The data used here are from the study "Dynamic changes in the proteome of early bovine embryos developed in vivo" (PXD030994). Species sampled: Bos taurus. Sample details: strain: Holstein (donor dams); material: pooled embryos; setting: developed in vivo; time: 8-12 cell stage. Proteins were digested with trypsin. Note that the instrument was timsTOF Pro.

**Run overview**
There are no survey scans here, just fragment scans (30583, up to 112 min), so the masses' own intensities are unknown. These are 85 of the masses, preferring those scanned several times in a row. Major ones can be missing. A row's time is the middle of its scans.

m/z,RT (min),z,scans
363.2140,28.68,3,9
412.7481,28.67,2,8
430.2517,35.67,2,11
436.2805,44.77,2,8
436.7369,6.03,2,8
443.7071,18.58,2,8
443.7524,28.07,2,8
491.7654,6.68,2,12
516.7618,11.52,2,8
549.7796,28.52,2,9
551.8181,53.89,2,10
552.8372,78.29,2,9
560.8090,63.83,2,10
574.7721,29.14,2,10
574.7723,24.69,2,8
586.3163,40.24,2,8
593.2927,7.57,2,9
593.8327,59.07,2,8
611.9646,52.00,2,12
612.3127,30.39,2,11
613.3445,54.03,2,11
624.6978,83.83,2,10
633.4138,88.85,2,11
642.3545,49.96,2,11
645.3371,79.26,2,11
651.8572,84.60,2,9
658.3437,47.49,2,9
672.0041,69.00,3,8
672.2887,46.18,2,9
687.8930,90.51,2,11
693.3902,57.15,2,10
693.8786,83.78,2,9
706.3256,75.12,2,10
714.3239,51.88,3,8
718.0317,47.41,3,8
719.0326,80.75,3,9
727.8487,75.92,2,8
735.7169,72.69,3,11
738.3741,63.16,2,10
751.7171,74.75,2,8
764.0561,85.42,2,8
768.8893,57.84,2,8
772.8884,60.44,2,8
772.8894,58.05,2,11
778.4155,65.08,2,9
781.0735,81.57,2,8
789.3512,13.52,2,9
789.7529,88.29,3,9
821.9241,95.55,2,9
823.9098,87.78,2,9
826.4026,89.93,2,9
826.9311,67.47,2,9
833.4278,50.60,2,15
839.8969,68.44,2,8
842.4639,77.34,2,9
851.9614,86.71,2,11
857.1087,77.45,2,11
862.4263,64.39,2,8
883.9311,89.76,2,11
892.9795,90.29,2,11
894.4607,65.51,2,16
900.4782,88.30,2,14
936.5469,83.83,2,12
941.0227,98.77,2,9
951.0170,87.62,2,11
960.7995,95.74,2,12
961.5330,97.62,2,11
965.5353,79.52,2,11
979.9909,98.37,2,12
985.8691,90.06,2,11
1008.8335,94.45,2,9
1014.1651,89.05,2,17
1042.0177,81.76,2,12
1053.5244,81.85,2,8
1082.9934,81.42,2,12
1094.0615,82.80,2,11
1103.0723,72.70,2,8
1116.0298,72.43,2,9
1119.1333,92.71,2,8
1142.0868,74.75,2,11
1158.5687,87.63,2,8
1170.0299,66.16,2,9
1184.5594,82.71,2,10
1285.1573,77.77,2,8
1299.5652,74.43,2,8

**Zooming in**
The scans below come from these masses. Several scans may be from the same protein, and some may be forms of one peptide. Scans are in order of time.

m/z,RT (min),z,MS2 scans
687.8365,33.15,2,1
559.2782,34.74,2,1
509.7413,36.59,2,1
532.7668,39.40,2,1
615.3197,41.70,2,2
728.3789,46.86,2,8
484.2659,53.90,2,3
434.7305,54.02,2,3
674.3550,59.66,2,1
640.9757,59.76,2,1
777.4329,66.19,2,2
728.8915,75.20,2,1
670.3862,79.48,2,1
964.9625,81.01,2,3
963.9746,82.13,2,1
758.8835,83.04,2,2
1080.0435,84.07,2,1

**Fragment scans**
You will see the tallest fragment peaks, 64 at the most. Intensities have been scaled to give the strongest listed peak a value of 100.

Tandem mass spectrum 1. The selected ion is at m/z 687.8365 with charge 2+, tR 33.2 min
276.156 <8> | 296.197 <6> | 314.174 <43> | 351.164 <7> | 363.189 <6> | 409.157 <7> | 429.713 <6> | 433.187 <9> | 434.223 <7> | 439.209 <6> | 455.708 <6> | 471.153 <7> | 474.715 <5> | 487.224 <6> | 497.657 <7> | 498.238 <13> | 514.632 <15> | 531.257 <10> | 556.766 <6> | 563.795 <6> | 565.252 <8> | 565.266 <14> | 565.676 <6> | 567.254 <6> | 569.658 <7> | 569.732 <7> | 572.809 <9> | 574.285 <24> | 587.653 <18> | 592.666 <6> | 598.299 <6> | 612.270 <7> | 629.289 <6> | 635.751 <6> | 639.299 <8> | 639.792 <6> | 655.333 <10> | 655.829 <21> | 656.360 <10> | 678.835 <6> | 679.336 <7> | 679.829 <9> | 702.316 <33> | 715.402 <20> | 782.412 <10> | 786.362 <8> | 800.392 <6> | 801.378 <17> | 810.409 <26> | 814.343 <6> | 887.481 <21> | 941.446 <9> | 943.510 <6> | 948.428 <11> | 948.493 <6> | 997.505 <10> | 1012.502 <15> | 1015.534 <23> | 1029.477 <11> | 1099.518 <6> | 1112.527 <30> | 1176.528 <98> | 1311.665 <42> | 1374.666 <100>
Peak identities: y2 (276.156), b3 (314.174), y3 (363.189), y4 (434.223), internal VHMA (439.209), y8++ (474.715), y9++ (531.257), y5 (565.266), b5 (574.285), p-H2O++ (678.835), p-NH3++ (679.336), y6 (702.316), y7 (801.378), b7 (810.409), b8 (941.446), y8 (948.428), b9-CH4SO (948.493), y9-CH4SO (997.505), b9 (1012.502), b10 (1099.518), y10 (1176.528), p (1374.666)
Candidate: VVDLM[Oxidation]VHMASKE
Assignment confidence: 99%
From: Glyceraldehyde-3-phosphate dehydrogenase (GAPDH, P10096)

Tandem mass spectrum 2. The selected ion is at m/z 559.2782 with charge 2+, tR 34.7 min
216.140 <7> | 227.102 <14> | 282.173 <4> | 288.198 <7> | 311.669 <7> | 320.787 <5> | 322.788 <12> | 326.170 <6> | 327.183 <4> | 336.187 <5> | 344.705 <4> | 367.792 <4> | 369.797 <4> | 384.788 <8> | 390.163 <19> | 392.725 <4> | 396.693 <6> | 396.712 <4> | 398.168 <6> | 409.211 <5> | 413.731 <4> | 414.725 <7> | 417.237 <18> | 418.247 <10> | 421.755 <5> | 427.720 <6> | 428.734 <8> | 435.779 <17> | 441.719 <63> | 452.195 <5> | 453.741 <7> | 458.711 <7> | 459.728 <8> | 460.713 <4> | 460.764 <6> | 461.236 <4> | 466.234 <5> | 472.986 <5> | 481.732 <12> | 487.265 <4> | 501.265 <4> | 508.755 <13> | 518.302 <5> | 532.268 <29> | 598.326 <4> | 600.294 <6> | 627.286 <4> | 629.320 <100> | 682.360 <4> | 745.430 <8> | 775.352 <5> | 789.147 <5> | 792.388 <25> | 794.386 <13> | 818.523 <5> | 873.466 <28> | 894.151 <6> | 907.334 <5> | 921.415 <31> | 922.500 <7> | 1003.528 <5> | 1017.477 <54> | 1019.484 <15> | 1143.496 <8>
Peak identities: y2 (288.198), b3 (326.170), internal PEY (390.163), y6++ (396.693), y3 (417.237), y4 (532.268), y5 (629.320), y6-NH3 (775.352), y6 (792.388), y7 (921.415)
Candidate: VPEYPDELR
Assignment confidence: 99%
From: Zona pellucida sperm-binding protein 4 (ZP4, Q9BH11)

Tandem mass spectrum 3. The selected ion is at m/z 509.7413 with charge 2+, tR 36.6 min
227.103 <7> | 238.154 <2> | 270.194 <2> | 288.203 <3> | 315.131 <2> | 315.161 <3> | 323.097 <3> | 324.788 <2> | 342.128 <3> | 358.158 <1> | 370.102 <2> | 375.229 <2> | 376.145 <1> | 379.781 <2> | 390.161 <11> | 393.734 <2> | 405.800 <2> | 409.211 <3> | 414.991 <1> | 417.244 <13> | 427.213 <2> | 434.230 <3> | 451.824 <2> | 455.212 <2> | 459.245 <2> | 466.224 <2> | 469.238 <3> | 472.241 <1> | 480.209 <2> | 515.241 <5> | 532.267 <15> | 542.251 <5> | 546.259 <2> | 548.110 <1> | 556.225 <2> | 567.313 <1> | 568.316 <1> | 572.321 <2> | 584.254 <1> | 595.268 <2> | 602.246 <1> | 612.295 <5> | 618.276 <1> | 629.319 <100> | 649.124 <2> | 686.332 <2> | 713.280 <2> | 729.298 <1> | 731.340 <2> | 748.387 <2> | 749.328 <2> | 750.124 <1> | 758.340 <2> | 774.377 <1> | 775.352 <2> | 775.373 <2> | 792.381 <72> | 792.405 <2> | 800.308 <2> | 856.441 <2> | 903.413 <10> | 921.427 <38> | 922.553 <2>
Compared with scan 2, the neutral mass is about 99.07 Da lighter. The peaks in common include scan 2's y2, y3, y4, y5, y6 and y7. Moved by the same mass: that scan's b3 to 227.103 (b2 here).
Peak identities: b2 (227.103), y2 (288.203), y5++ (315.161), internal PDE (342.128), internal DEL (358.158), internal YPD (376.145), b3 (390.161), y3 (417.244), internal PDEL (455.212), y4-NH3 (515.241), y4 (532.267), b5 (602.246), y5-NH3 (612.295), y5 (629.319), b6-H2O (713.280), y6-H2O (774.377), y6-NH3 (775.352), y6 (792.381), y7-H2O (903.413), y7 (921.427)
Candidate: PEYPDELR
Assignment confidence: 99%
From: Zona pellucida sperm-binding protein 4 (ZP4, Q9BH11)

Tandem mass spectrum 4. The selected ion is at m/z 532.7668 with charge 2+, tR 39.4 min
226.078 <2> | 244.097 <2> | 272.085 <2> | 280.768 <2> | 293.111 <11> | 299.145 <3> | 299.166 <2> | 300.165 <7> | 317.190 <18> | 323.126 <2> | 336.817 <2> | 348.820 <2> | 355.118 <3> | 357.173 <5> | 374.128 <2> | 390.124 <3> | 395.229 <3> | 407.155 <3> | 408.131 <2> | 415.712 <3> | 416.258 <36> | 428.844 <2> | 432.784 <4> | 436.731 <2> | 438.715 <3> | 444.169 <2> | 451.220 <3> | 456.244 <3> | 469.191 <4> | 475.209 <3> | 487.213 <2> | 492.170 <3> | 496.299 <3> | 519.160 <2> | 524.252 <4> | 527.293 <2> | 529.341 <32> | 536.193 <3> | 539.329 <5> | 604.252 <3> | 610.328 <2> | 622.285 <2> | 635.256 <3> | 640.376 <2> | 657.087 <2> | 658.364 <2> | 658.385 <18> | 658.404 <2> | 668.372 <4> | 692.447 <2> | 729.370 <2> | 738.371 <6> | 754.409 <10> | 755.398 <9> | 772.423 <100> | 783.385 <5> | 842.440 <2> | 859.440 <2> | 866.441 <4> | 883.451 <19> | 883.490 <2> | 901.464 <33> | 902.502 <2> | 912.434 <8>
Peak identities: b2 (293.111), y3-NH3 (300.165), y3 (317.190), internal NEL (357.173), b3-NH3 (390.124), b3 (407.155), y4 (416.258), internal NELV (456.244), p-NH3++ (524.252), y5 (529.341), b4 (536.193), y6-H2O (640.376), y6 (658.385), y7-H2O (754.409), y7-NH3 (755.398), y7 (772.423), y8-H2O (883.451), y8 (901.464)
Candidate: YENELVAAR
Assignment confidence: 99%
From: Zona pellucida sperm-binding protein 4 (ZP4, Q9BH11)

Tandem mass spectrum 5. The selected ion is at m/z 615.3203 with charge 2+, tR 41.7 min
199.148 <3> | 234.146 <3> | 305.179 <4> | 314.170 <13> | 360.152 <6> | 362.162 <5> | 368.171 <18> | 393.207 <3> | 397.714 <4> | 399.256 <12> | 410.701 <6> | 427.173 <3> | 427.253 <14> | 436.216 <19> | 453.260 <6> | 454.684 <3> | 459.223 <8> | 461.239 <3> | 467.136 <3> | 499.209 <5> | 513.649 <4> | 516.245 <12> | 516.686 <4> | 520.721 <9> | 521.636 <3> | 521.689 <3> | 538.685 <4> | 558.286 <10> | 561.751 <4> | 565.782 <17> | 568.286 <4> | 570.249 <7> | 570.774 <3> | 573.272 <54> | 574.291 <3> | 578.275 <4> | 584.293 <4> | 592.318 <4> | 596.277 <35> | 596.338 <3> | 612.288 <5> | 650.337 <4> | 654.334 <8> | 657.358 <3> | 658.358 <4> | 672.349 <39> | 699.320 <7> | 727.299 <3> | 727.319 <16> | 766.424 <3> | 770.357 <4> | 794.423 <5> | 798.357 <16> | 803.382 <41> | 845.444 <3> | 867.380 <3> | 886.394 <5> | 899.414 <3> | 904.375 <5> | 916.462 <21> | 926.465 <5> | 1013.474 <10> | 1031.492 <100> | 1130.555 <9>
Relative to scan 1, this peptide measures about 145.03 Da lighter. The peaks in common include scan 1's b3. Shifted by that mass: that scan's y8 to 803.382 (y7 here), y10 to 1031.492 (y9 here).
Peak identities: b2 (199.148), y2 (234.146), y3 (305.179), b3 (314.170), internal DLM (360.152), internal MVH (368.171), b7++ (397.714), a4 (399.256), internal HMAS (427.173), b4 (427.253), y4 (436.216), internal VDLM (459.223), internal MVHM (499.209), y9++ (516.245), b5 (558.286), y10++ (565.782), y5 (573.272), y6-H2O (654.334), b6 (657.358), y6 (672.349), a7 (766.424), b7 (794.423), y7 (803.382), y8 (916.462), y9-H2O (1013.474), y9 (1031.492), y10 (1130.555)
Candidate: VVDLMVHMASK
Assignment confidence: 99%
From: Glyceraldehyde-3-phosphate dehydrogenase (GAPDH, P10096)

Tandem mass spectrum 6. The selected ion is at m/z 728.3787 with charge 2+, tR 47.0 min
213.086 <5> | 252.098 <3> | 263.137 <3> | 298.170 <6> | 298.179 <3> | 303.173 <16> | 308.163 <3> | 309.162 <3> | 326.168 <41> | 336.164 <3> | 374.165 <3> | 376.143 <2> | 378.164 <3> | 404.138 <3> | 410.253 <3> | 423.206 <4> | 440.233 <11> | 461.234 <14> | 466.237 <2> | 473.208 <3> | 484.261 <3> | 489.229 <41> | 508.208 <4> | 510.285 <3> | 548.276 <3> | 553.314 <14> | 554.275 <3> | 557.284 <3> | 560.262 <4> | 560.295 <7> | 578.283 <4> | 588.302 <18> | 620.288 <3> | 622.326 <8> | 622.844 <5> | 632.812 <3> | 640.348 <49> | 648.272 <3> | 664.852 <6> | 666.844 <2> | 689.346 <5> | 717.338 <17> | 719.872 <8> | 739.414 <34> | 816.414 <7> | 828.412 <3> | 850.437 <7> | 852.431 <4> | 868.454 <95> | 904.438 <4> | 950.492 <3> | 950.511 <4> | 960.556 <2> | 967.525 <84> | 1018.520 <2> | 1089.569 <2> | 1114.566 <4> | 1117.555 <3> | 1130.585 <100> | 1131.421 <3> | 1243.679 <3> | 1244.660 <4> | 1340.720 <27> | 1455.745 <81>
Peak identities: b2 (213.086), internal YV (263.137), a3 (298.179), y2 (303.173), b3-H2O (308.163), b3 (326.168), y3-NH3 (423.206), y3 (440.233), a4 (461.234), internal SIHQ (466.237), y8++ (484.261), b4 (489.229), y4 (553.314), y9-NH3++ (557.284), b5 (588.302), b11-NH3++ (632.812), y5 (640.348), a6 (689.346), b6 (717.338), p-NH3++ (719.872), y6 (739.414), b7 (816.414), y7-H2O (850.437), y7 (868.454), y8-NH3 (950.511), y8 (967.525), y9 (1130.585), y10 (1243.679), y11 (1340.720), p (1455.745)
Candidate: DPIYVEVSIHQR
Assignment confidence: 99%
From: Zona pellucida sperm-binding protein 4 (ZP4, Q9BH11)

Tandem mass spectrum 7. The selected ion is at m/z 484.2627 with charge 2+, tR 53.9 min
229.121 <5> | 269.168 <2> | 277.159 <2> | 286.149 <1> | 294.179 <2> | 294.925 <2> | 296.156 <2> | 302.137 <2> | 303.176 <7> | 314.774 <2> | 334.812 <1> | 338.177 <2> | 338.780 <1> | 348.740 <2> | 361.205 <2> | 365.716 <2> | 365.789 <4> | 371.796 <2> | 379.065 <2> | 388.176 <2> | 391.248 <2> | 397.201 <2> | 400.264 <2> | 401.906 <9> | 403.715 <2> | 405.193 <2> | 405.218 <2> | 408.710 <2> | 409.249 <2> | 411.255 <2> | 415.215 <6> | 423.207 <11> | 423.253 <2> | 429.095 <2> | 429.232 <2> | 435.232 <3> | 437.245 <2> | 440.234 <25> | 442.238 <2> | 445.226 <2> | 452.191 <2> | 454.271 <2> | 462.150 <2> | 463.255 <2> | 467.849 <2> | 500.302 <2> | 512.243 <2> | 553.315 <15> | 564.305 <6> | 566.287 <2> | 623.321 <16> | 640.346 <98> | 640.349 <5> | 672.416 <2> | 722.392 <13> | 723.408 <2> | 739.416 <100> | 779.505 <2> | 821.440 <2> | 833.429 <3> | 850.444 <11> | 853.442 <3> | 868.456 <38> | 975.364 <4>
Relative to scan 6, the neutral mass is about 488.23 Da lighter. The peaks in common include scan 6's y2, y3, y4, y5, y6 and y7.
Peak identities: y4++ (277.159), y2-NH3 (286.149), y2 (303.176), internal SIH (338.177), y6-H2O++ (361.205), b4-H2O (397.201), b4 (415.215), y3-NH3 (423.207), internal EVSI (429.232), internal VSIH (437.245), y3 (440.234), y4 (553.315), y5-NH3 (623.321), y5 (640.349), y6-NH3 (722.392), y6 (739.416), y7-H2O (850.444), y7 (868.456)
Candidate: VEVSIHQR
Assignment confidence: 99%
From: Zona pellucida sperm-binding protein 4 (ZP4, Q9BH11)

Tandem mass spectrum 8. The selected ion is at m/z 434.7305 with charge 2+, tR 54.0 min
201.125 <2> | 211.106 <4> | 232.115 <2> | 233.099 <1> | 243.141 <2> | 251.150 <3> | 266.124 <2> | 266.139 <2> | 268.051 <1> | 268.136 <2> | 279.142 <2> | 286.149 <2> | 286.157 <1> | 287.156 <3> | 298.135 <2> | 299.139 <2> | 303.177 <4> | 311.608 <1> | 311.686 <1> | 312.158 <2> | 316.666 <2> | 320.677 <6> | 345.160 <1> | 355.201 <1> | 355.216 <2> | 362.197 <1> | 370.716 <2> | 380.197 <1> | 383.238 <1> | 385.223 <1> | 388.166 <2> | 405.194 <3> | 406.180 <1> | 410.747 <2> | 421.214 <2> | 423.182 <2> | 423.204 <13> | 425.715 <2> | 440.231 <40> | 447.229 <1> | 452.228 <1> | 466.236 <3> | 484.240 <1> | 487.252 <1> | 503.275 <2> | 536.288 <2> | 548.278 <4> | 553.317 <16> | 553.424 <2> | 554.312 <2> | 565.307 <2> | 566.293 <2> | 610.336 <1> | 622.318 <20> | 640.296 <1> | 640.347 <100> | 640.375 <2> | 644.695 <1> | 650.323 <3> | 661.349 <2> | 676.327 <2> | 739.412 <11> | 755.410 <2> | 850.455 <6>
Compared with scan 7, the neutral mass is about 99.06 Da lighter. The peaks in common include that scan's y2, y3, y4, y5 and y6.
Peak identities: a2 (201.125), b2-H2O (211.106), internal IH (251.150), internal HQ (266.124), y2-NH3 (286.149), b3-H2O (298.135), y2 (303.177), y5++ (320.677), y3-NH3 (423.204), y3 (440.231), internal SIHQ (466.236), y4-NH3 (536.288), b5-H2O (548.278), y4 (553.317), b5 (566.293), y5 (640.347), b6-H2O (676.327), y6 (739.412)
Candidate: EVSIHQR
Assignment confidence: 99%
From: Zona pellucida sperm-binding protein 4 (ZP4, Q9BH11)

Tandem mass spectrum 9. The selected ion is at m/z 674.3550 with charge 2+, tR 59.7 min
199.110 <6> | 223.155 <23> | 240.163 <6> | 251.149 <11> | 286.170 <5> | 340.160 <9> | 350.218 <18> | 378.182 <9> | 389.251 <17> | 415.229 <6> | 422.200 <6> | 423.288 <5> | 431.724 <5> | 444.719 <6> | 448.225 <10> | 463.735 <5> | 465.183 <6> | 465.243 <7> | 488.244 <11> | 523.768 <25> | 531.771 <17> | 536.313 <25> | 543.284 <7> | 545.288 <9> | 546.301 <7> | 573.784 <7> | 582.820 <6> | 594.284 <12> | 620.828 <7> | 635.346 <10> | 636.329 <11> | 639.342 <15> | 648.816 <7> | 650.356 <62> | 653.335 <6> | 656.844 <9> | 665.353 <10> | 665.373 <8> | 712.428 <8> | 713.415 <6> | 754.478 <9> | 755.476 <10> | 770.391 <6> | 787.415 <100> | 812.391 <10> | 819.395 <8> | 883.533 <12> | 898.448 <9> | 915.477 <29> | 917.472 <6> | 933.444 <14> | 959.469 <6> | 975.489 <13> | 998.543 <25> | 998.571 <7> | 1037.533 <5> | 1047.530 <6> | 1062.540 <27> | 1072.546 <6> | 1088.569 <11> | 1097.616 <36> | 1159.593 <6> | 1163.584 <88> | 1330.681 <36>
Peak identities: b3 (286.170), y3 (389.251), b4-H2O (415.229), y8++ (531.771), y4 (536.313), b5-H2O (543.284), y9-NH3++ (573.784), y5 (650.356), p-H2O++ (665.353), y6-NH3 (770.391), y6 (787.415), b7 (812.391), y7-NH3 (898.448), y7 (915.477), b8 (959.469), y8 (1062.540), b9 (1072.546), y9 (1163.584)
Candidate: ALTFQHNFLTR
Assignment confidence: 99%
From: Angiotensinogen (AGT, P01017)

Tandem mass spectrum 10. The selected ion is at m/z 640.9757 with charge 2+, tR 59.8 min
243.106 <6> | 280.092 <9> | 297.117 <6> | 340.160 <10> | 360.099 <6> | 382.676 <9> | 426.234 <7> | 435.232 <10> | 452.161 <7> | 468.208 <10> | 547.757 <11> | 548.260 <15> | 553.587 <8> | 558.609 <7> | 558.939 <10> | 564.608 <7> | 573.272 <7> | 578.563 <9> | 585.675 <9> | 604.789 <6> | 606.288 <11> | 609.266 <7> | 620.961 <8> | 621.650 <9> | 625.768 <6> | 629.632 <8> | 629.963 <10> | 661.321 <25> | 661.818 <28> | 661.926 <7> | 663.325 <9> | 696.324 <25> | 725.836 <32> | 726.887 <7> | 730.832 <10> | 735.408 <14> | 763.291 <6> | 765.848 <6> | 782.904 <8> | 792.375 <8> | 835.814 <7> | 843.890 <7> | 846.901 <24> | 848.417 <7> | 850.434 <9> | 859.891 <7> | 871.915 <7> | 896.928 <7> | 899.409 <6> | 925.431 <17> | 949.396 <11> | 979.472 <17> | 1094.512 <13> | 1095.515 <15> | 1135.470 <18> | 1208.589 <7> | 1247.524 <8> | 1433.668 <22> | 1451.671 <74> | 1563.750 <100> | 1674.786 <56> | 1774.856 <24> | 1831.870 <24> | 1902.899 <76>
Peak identities: no assignments
Candidate: unknown

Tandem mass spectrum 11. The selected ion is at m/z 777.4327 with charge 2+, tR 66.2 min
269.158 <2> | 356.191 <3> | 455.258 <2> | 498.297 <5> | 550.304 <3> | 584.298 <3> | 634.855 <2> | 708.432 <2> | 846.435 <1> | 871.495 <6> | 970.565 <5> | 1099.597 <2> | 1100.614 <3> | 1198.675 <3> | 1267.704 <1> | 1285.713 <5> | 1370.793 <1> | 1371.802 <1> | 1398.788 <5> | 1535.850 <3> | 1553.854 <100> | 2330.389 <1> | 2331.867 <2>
Peak identities: y2 (269.158), y3 (356.191), y4 (455.258), b4 (498.297), b9++ (550.304), y5 (584.298), b6 (708.432), y7 (846.435), b7 (871.495), b8 (970.565), b9 (1099.597), b10 (1198.675), b11-H2O (1267.704), b11 (1285.713), a12 (1370.793), a12 isotope (1371.802), b12 (1398.788), p (1553.854)
Candidate: LLRDPIYVEVSIH
Assignment confidence: 99%
From: Zona pellucida sperm-binding protein 4 (ZP4, Q9BH11)

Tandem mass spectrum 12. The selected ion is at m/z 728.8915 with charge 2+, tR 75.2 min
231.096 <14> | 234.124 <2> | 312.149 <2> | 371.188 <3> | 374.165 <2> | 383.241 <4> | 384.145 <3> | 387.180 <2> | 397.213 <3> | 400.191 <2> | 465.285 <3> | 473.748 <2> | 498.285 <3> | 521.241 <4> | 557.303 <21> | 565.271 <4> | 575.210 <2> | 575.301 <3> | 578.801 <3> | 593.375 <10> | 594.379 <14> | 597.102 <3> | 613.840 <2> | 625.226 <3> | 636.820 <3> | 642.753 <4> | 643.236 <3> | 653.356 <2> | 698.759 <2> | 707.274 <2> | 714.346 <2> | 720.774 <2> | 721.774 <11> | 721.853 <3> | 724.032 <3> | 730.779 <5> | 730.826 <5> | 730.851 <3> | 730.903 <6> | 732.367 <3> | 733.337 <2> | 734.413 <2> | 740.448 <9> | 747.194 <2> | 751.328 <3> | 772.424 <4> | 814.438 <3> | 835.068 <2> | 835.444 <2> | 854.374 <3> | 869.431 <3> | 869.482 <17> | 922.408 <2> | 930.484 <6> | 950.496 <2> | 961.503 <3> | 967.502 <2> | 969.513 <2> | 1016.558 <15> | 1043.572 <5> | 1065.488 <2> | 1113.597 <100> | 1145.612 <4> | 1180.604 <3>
Peak identities: b2 (231.096), y3 (383.241), internal PFEF (521.241), y9++ (557.303), y5 (593.375), y10++ (613.840), y6 (740.448), y7 (869.482), y8 (1016.558), y9 (1113.597)
Candidate: TEIPFEFPLHVK
Assignment confidence: 99%
From: Vacuolar protein sorting-associated protein 26C (VPS26C, A0AAA9TER0)

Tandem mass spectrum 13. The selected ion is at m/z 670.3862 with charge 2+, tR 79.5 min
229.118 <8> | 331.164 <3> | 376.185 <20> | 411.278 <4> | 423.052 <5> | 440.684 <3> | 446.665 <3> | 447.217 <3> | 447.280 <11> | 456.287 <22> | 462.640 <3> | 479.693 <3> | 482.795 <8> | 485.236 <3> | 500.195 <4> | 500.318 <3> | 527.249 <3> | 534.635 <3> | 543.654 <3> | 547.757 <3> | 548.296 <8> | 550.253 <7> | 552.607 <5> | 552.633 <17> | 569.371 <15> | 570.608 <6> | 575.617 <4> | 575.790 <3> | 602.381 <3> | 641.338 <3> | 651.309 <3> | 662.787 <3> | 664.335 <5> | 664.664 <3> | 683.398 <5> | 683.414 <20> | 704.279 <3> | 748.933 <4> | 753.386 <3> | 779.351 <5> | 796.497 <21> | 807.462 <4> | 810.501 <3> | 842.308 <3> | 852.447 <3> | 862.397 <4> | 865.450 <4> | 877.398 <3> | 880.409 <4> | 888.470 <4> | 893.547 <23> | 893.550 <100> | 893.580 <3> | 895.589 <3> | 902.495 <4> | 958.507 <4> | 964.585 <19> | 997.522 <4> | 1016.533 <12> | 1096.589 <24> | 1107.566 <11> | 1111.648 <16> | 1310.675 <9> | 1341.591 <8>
Peak identities: b2 (229.118), b3 (376.185), b4 (447.217), y8++ (447.280), y4 (456.287), y9++ (482.795), y5 (569.371), y6 (683.414), b7-H2O (753.386), y7 (796.497), y8 (893.550), y9 (964.585), y10 (1111.648)
Candidate: VEFAPLNIPLAR
Assignment confidence: 99%
From: 2-acylglycerol O-acyltransferase 1 (MOGAT1, Q70VZ7)

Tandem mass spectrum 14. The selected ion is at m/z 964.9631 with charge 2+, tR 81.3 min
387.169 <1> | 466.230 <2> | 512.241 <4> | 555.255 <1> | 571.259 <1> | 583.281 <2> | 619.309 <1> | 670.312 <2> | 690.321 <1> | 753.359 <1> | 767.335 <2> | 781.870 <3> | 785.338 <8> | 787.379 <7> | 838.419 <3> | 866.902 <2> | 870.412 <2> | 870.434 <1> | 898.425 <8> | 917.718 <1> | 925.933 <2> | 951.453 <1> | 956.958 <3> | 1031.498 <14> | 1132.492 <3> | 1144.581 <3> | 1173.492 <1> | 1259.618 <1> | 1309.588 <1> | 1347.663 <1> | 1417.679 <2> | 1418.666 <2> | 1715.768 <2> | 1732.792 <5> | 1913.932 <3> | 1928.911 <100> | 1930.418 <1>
Peak identities: y3 (466.230), b4 (512.241), b5 (583.281), b6 (670.312), y5 (690.321), b7-H2O (767.335), b7 (785.338), y6 (787.379), y14++ (866.902), a8 (870.434), b8 (898.425), y8 (1031.498), y9 (1144.581), y10 (1259.618), y12 (1417.679), y14-NH3 (1715.768), y14 (1732.792), p (1928.911)
Candidate: PVWEASDLPFPSHYQR
Assignment confidence: 99%
From: Zona pellucida sperm-binding protein 4 (ZP4, Q9BH11)

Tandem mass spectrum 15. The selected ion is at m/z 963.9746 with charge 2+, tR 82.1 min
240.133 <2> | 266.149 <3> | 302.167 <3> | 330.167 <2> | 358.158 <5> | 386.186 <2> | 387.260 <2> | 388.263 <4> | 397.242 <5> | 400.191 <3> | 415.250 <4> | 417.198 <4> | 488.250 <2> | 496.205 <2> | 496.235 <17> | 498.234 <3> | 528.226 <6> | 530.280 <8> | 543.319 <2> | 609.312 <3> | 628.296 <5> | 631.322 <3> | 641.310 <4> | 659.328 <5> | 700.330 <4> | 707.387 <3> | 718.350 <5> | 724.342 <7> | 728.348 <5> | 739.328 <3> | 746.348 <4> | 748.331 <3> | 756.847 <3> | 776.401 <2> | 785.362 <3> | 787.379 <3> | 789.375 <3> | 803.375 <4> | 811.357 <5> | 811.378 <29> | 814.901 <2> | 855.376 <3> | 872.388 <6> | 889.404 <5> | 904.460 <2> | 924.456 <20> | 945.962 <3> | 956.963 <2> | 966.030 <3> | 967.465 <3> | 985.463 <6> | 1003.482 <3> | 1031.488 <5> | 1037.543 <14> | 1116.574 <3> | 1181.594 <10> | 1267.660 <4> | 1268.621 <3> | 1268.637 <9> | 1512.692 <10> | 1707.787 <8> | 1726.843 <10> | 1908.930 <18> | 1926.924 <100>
Peak identities: b3 (302.167), internal IDE (358.158), b4-H2O (397.242), b4 (415.250), y4 (496.235), b5 (530.280), y5 (609.312), a6 (631.322), b6-H2O (641.310), b6 (659.328), a7 (718.350), y6 (724.342), b7-H2O (728.348), b7 (746.348), y14-NH3++ (748.331), y14++ (756.847), b8-H2O (785.362), b8 (803.375), y7 (811.378), b9-H2O (872.388), y8 (924.456), b10-H2O (985.463), b10 (1003.482), y9 (1037.543), b11 (1116.574), y11 (1181.594), y12 (1268.637), y14 (1512.692), y16 (1726.843), p (1926.924)
Candidate: LSTIDESGSILSDISFDK
Assignment confidence: 99%
From: Rac GTPase-activating protein 1 (RACGAP1, E1BJP2)

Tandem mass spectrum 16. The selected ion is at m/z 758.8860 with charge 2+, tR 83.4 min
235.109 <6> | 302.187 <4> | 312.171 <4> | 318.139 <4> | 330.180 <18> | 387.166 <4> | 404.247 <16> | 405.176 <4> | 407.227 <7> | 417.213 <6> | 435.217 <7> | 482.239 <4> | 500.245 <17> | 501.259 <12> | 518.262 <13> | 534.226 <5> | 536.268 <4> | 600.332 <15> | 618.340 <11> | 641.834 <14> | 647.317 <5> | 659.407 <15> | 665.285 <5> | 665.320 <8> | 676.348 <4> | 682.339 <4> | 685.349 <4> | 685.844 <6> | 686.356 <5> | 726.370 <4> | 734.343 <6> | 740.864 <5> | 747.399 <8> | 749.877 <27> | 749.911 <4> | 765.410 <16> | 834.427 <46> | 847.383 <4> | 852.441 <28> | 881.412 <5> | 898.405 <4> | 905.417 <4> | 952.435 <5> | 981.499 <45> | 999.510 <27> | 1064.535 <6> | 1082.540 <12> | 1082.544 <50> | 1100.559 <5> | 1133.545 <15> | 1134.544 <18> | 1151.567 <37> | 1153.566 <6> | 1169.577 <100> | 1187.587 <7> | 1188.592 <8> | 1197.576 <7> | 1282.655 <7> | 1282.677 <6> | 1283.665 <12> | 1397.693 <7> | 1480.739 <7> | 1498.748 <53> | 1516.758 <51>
Peak identities: b2 (235.109), b3-H2O (330.180), y4 (404.247), internal ST[Dehydrated]FS (405.176), a4 (407.227), b4-H2O (417.213), b4 (435.217), b5-H2O (500.245), y5-H2O (501.259), b5 (518.262), y6-H2O (600.332), y6 (618.340), y12++ (641.834), b6-H2O (647.317), b6 (665.320), y13-H2O++ (676.348), y13++ (685.349), b7-H2O (734.343), y7-H2O (747.399), p-H2O++ (749.877), y7 (765.410), y8-H2O (834.427), y8 (852.441), b8-H2O (881.412), y9-H2O (981.499), y9 (999.510), y10-H2O (1064.535), y10 (1082.544), y11-H2O (1151.567), y11 (1169.577), y12 (1282.655), p (1516.758)
Candidate: FSIST[Dehydrated]FSFVDSVAK
Assignment confidence: 75%
Lower-ranked matches: FSISTFS[Dehydrated]FVDSVAK (10%)
Localization is not certain.
From: Zona pellucida sperm-binding protein 4 (ZP4, Q9BH11)

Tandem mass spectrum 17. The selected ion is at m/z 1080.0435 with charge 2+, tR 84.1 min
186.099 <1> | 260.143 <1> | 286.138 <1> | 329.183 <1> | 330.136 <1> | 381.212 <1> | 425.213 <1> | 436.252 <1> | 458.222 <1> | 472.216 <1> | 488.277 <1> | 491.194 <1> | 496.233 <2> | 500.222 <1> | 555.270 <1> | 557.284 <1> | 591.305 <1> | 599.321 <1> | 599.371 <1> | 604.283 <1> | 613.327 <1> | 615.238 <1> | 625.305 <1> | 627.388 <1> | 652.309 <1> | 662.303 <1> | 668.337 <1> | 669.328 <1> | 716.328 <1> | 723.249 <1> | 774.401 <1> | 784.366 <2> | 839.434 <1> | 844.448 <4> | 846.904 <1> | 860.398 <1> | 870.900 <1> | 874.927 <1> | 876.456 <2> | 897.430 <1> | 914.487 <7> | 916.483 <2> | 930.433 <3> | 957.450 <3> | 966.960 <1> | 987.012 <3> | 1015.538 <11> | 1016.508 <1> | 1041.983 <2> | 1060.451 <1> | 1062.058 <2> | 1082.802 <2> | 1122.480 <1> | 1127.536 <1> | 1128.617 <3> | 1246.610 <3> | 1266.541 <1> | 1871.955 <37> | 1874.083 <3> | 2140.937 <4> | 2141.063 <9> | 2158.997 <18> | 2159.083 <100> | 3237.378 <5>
Peak identities: a2 (260.143), internal TPS (286.138), internal PSPV (381.212), internal DTLQ (458.222), b4 (472.216), y4 (488.277), b6 (668.337), y15++ (844.448), y8 (914.487), b8 (930.433), y18++ (987.012), y9 (1015.538), y10 (1128.617), y17 (1871.955), p (2159.083)
Candidate: WTPSPVDFTITPDTLQNVK
Assignment confidence: 99%
From: Vacuolar protein sorting-associated protein 26C (VPS26C, A0AAA9TER0)

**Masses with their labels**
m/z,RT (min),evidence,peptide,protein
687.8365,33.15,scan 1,VVDLM[Oxidation]VHMASKE,GAPDH
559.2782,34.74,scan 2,VPEYPDELR,ZP4
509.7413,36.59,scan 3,PEYPDELR,ZP4
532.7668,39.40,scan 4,YENELVAAR,ZP4
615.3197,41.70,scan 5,VVDLMVHMASK,GAPDH
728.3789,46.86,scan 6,DPIYVEVSIHQR,ZP4
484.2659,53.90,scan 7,VEVSIHQR,ZP4
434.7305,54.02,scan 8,EVSIHQR,ZP4
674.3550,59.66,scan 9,ALTFQHNFLTR,AGT
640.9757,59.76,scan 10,not assigned,-
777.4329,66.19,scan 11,LLRDPIYVEVSIH,ZP4
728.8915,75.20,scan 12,TEIPFEFPLHVK,VPS26C
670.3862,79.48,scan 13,VEFAPLNIPLAR,MOGAT1
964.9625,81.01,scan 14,PVWEASDLPFPSHYQR,ZP4
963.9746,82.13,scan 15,LSTIDESGSILSDISFDK,RACGAP1
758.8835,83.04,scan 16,FSIST[Dehydrated]FSFVDSVAK (site uncertain),ZP4
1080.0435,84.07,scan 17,WTPSPVDFTITPDTLQNVK,VPS26C

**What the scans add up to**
- Scans 1 and 5: 2 peptides of Glyceraldehyde-3-phosphate dehydrogenase (GAPDH, P10096). These scans cover residues 322-333 of its 333 residues.
- Scans 2, 3, 4, 6, 7, 8, 11, 14 and 16: 9 peptides of Zona pellucida sperm-binding protein 4 (ZP4, Q9BH11). These scans cover residues 26-34, 255-263, 341-355 and 401-430 of its 534 residues.
- Scans 12 and 17: 2 peptides of Vacuolar protein sorting-associated protein 26C (VPS26C, A0AAA9TER0). These scans cover residues 89-100 and 150-168 of its 316 residues.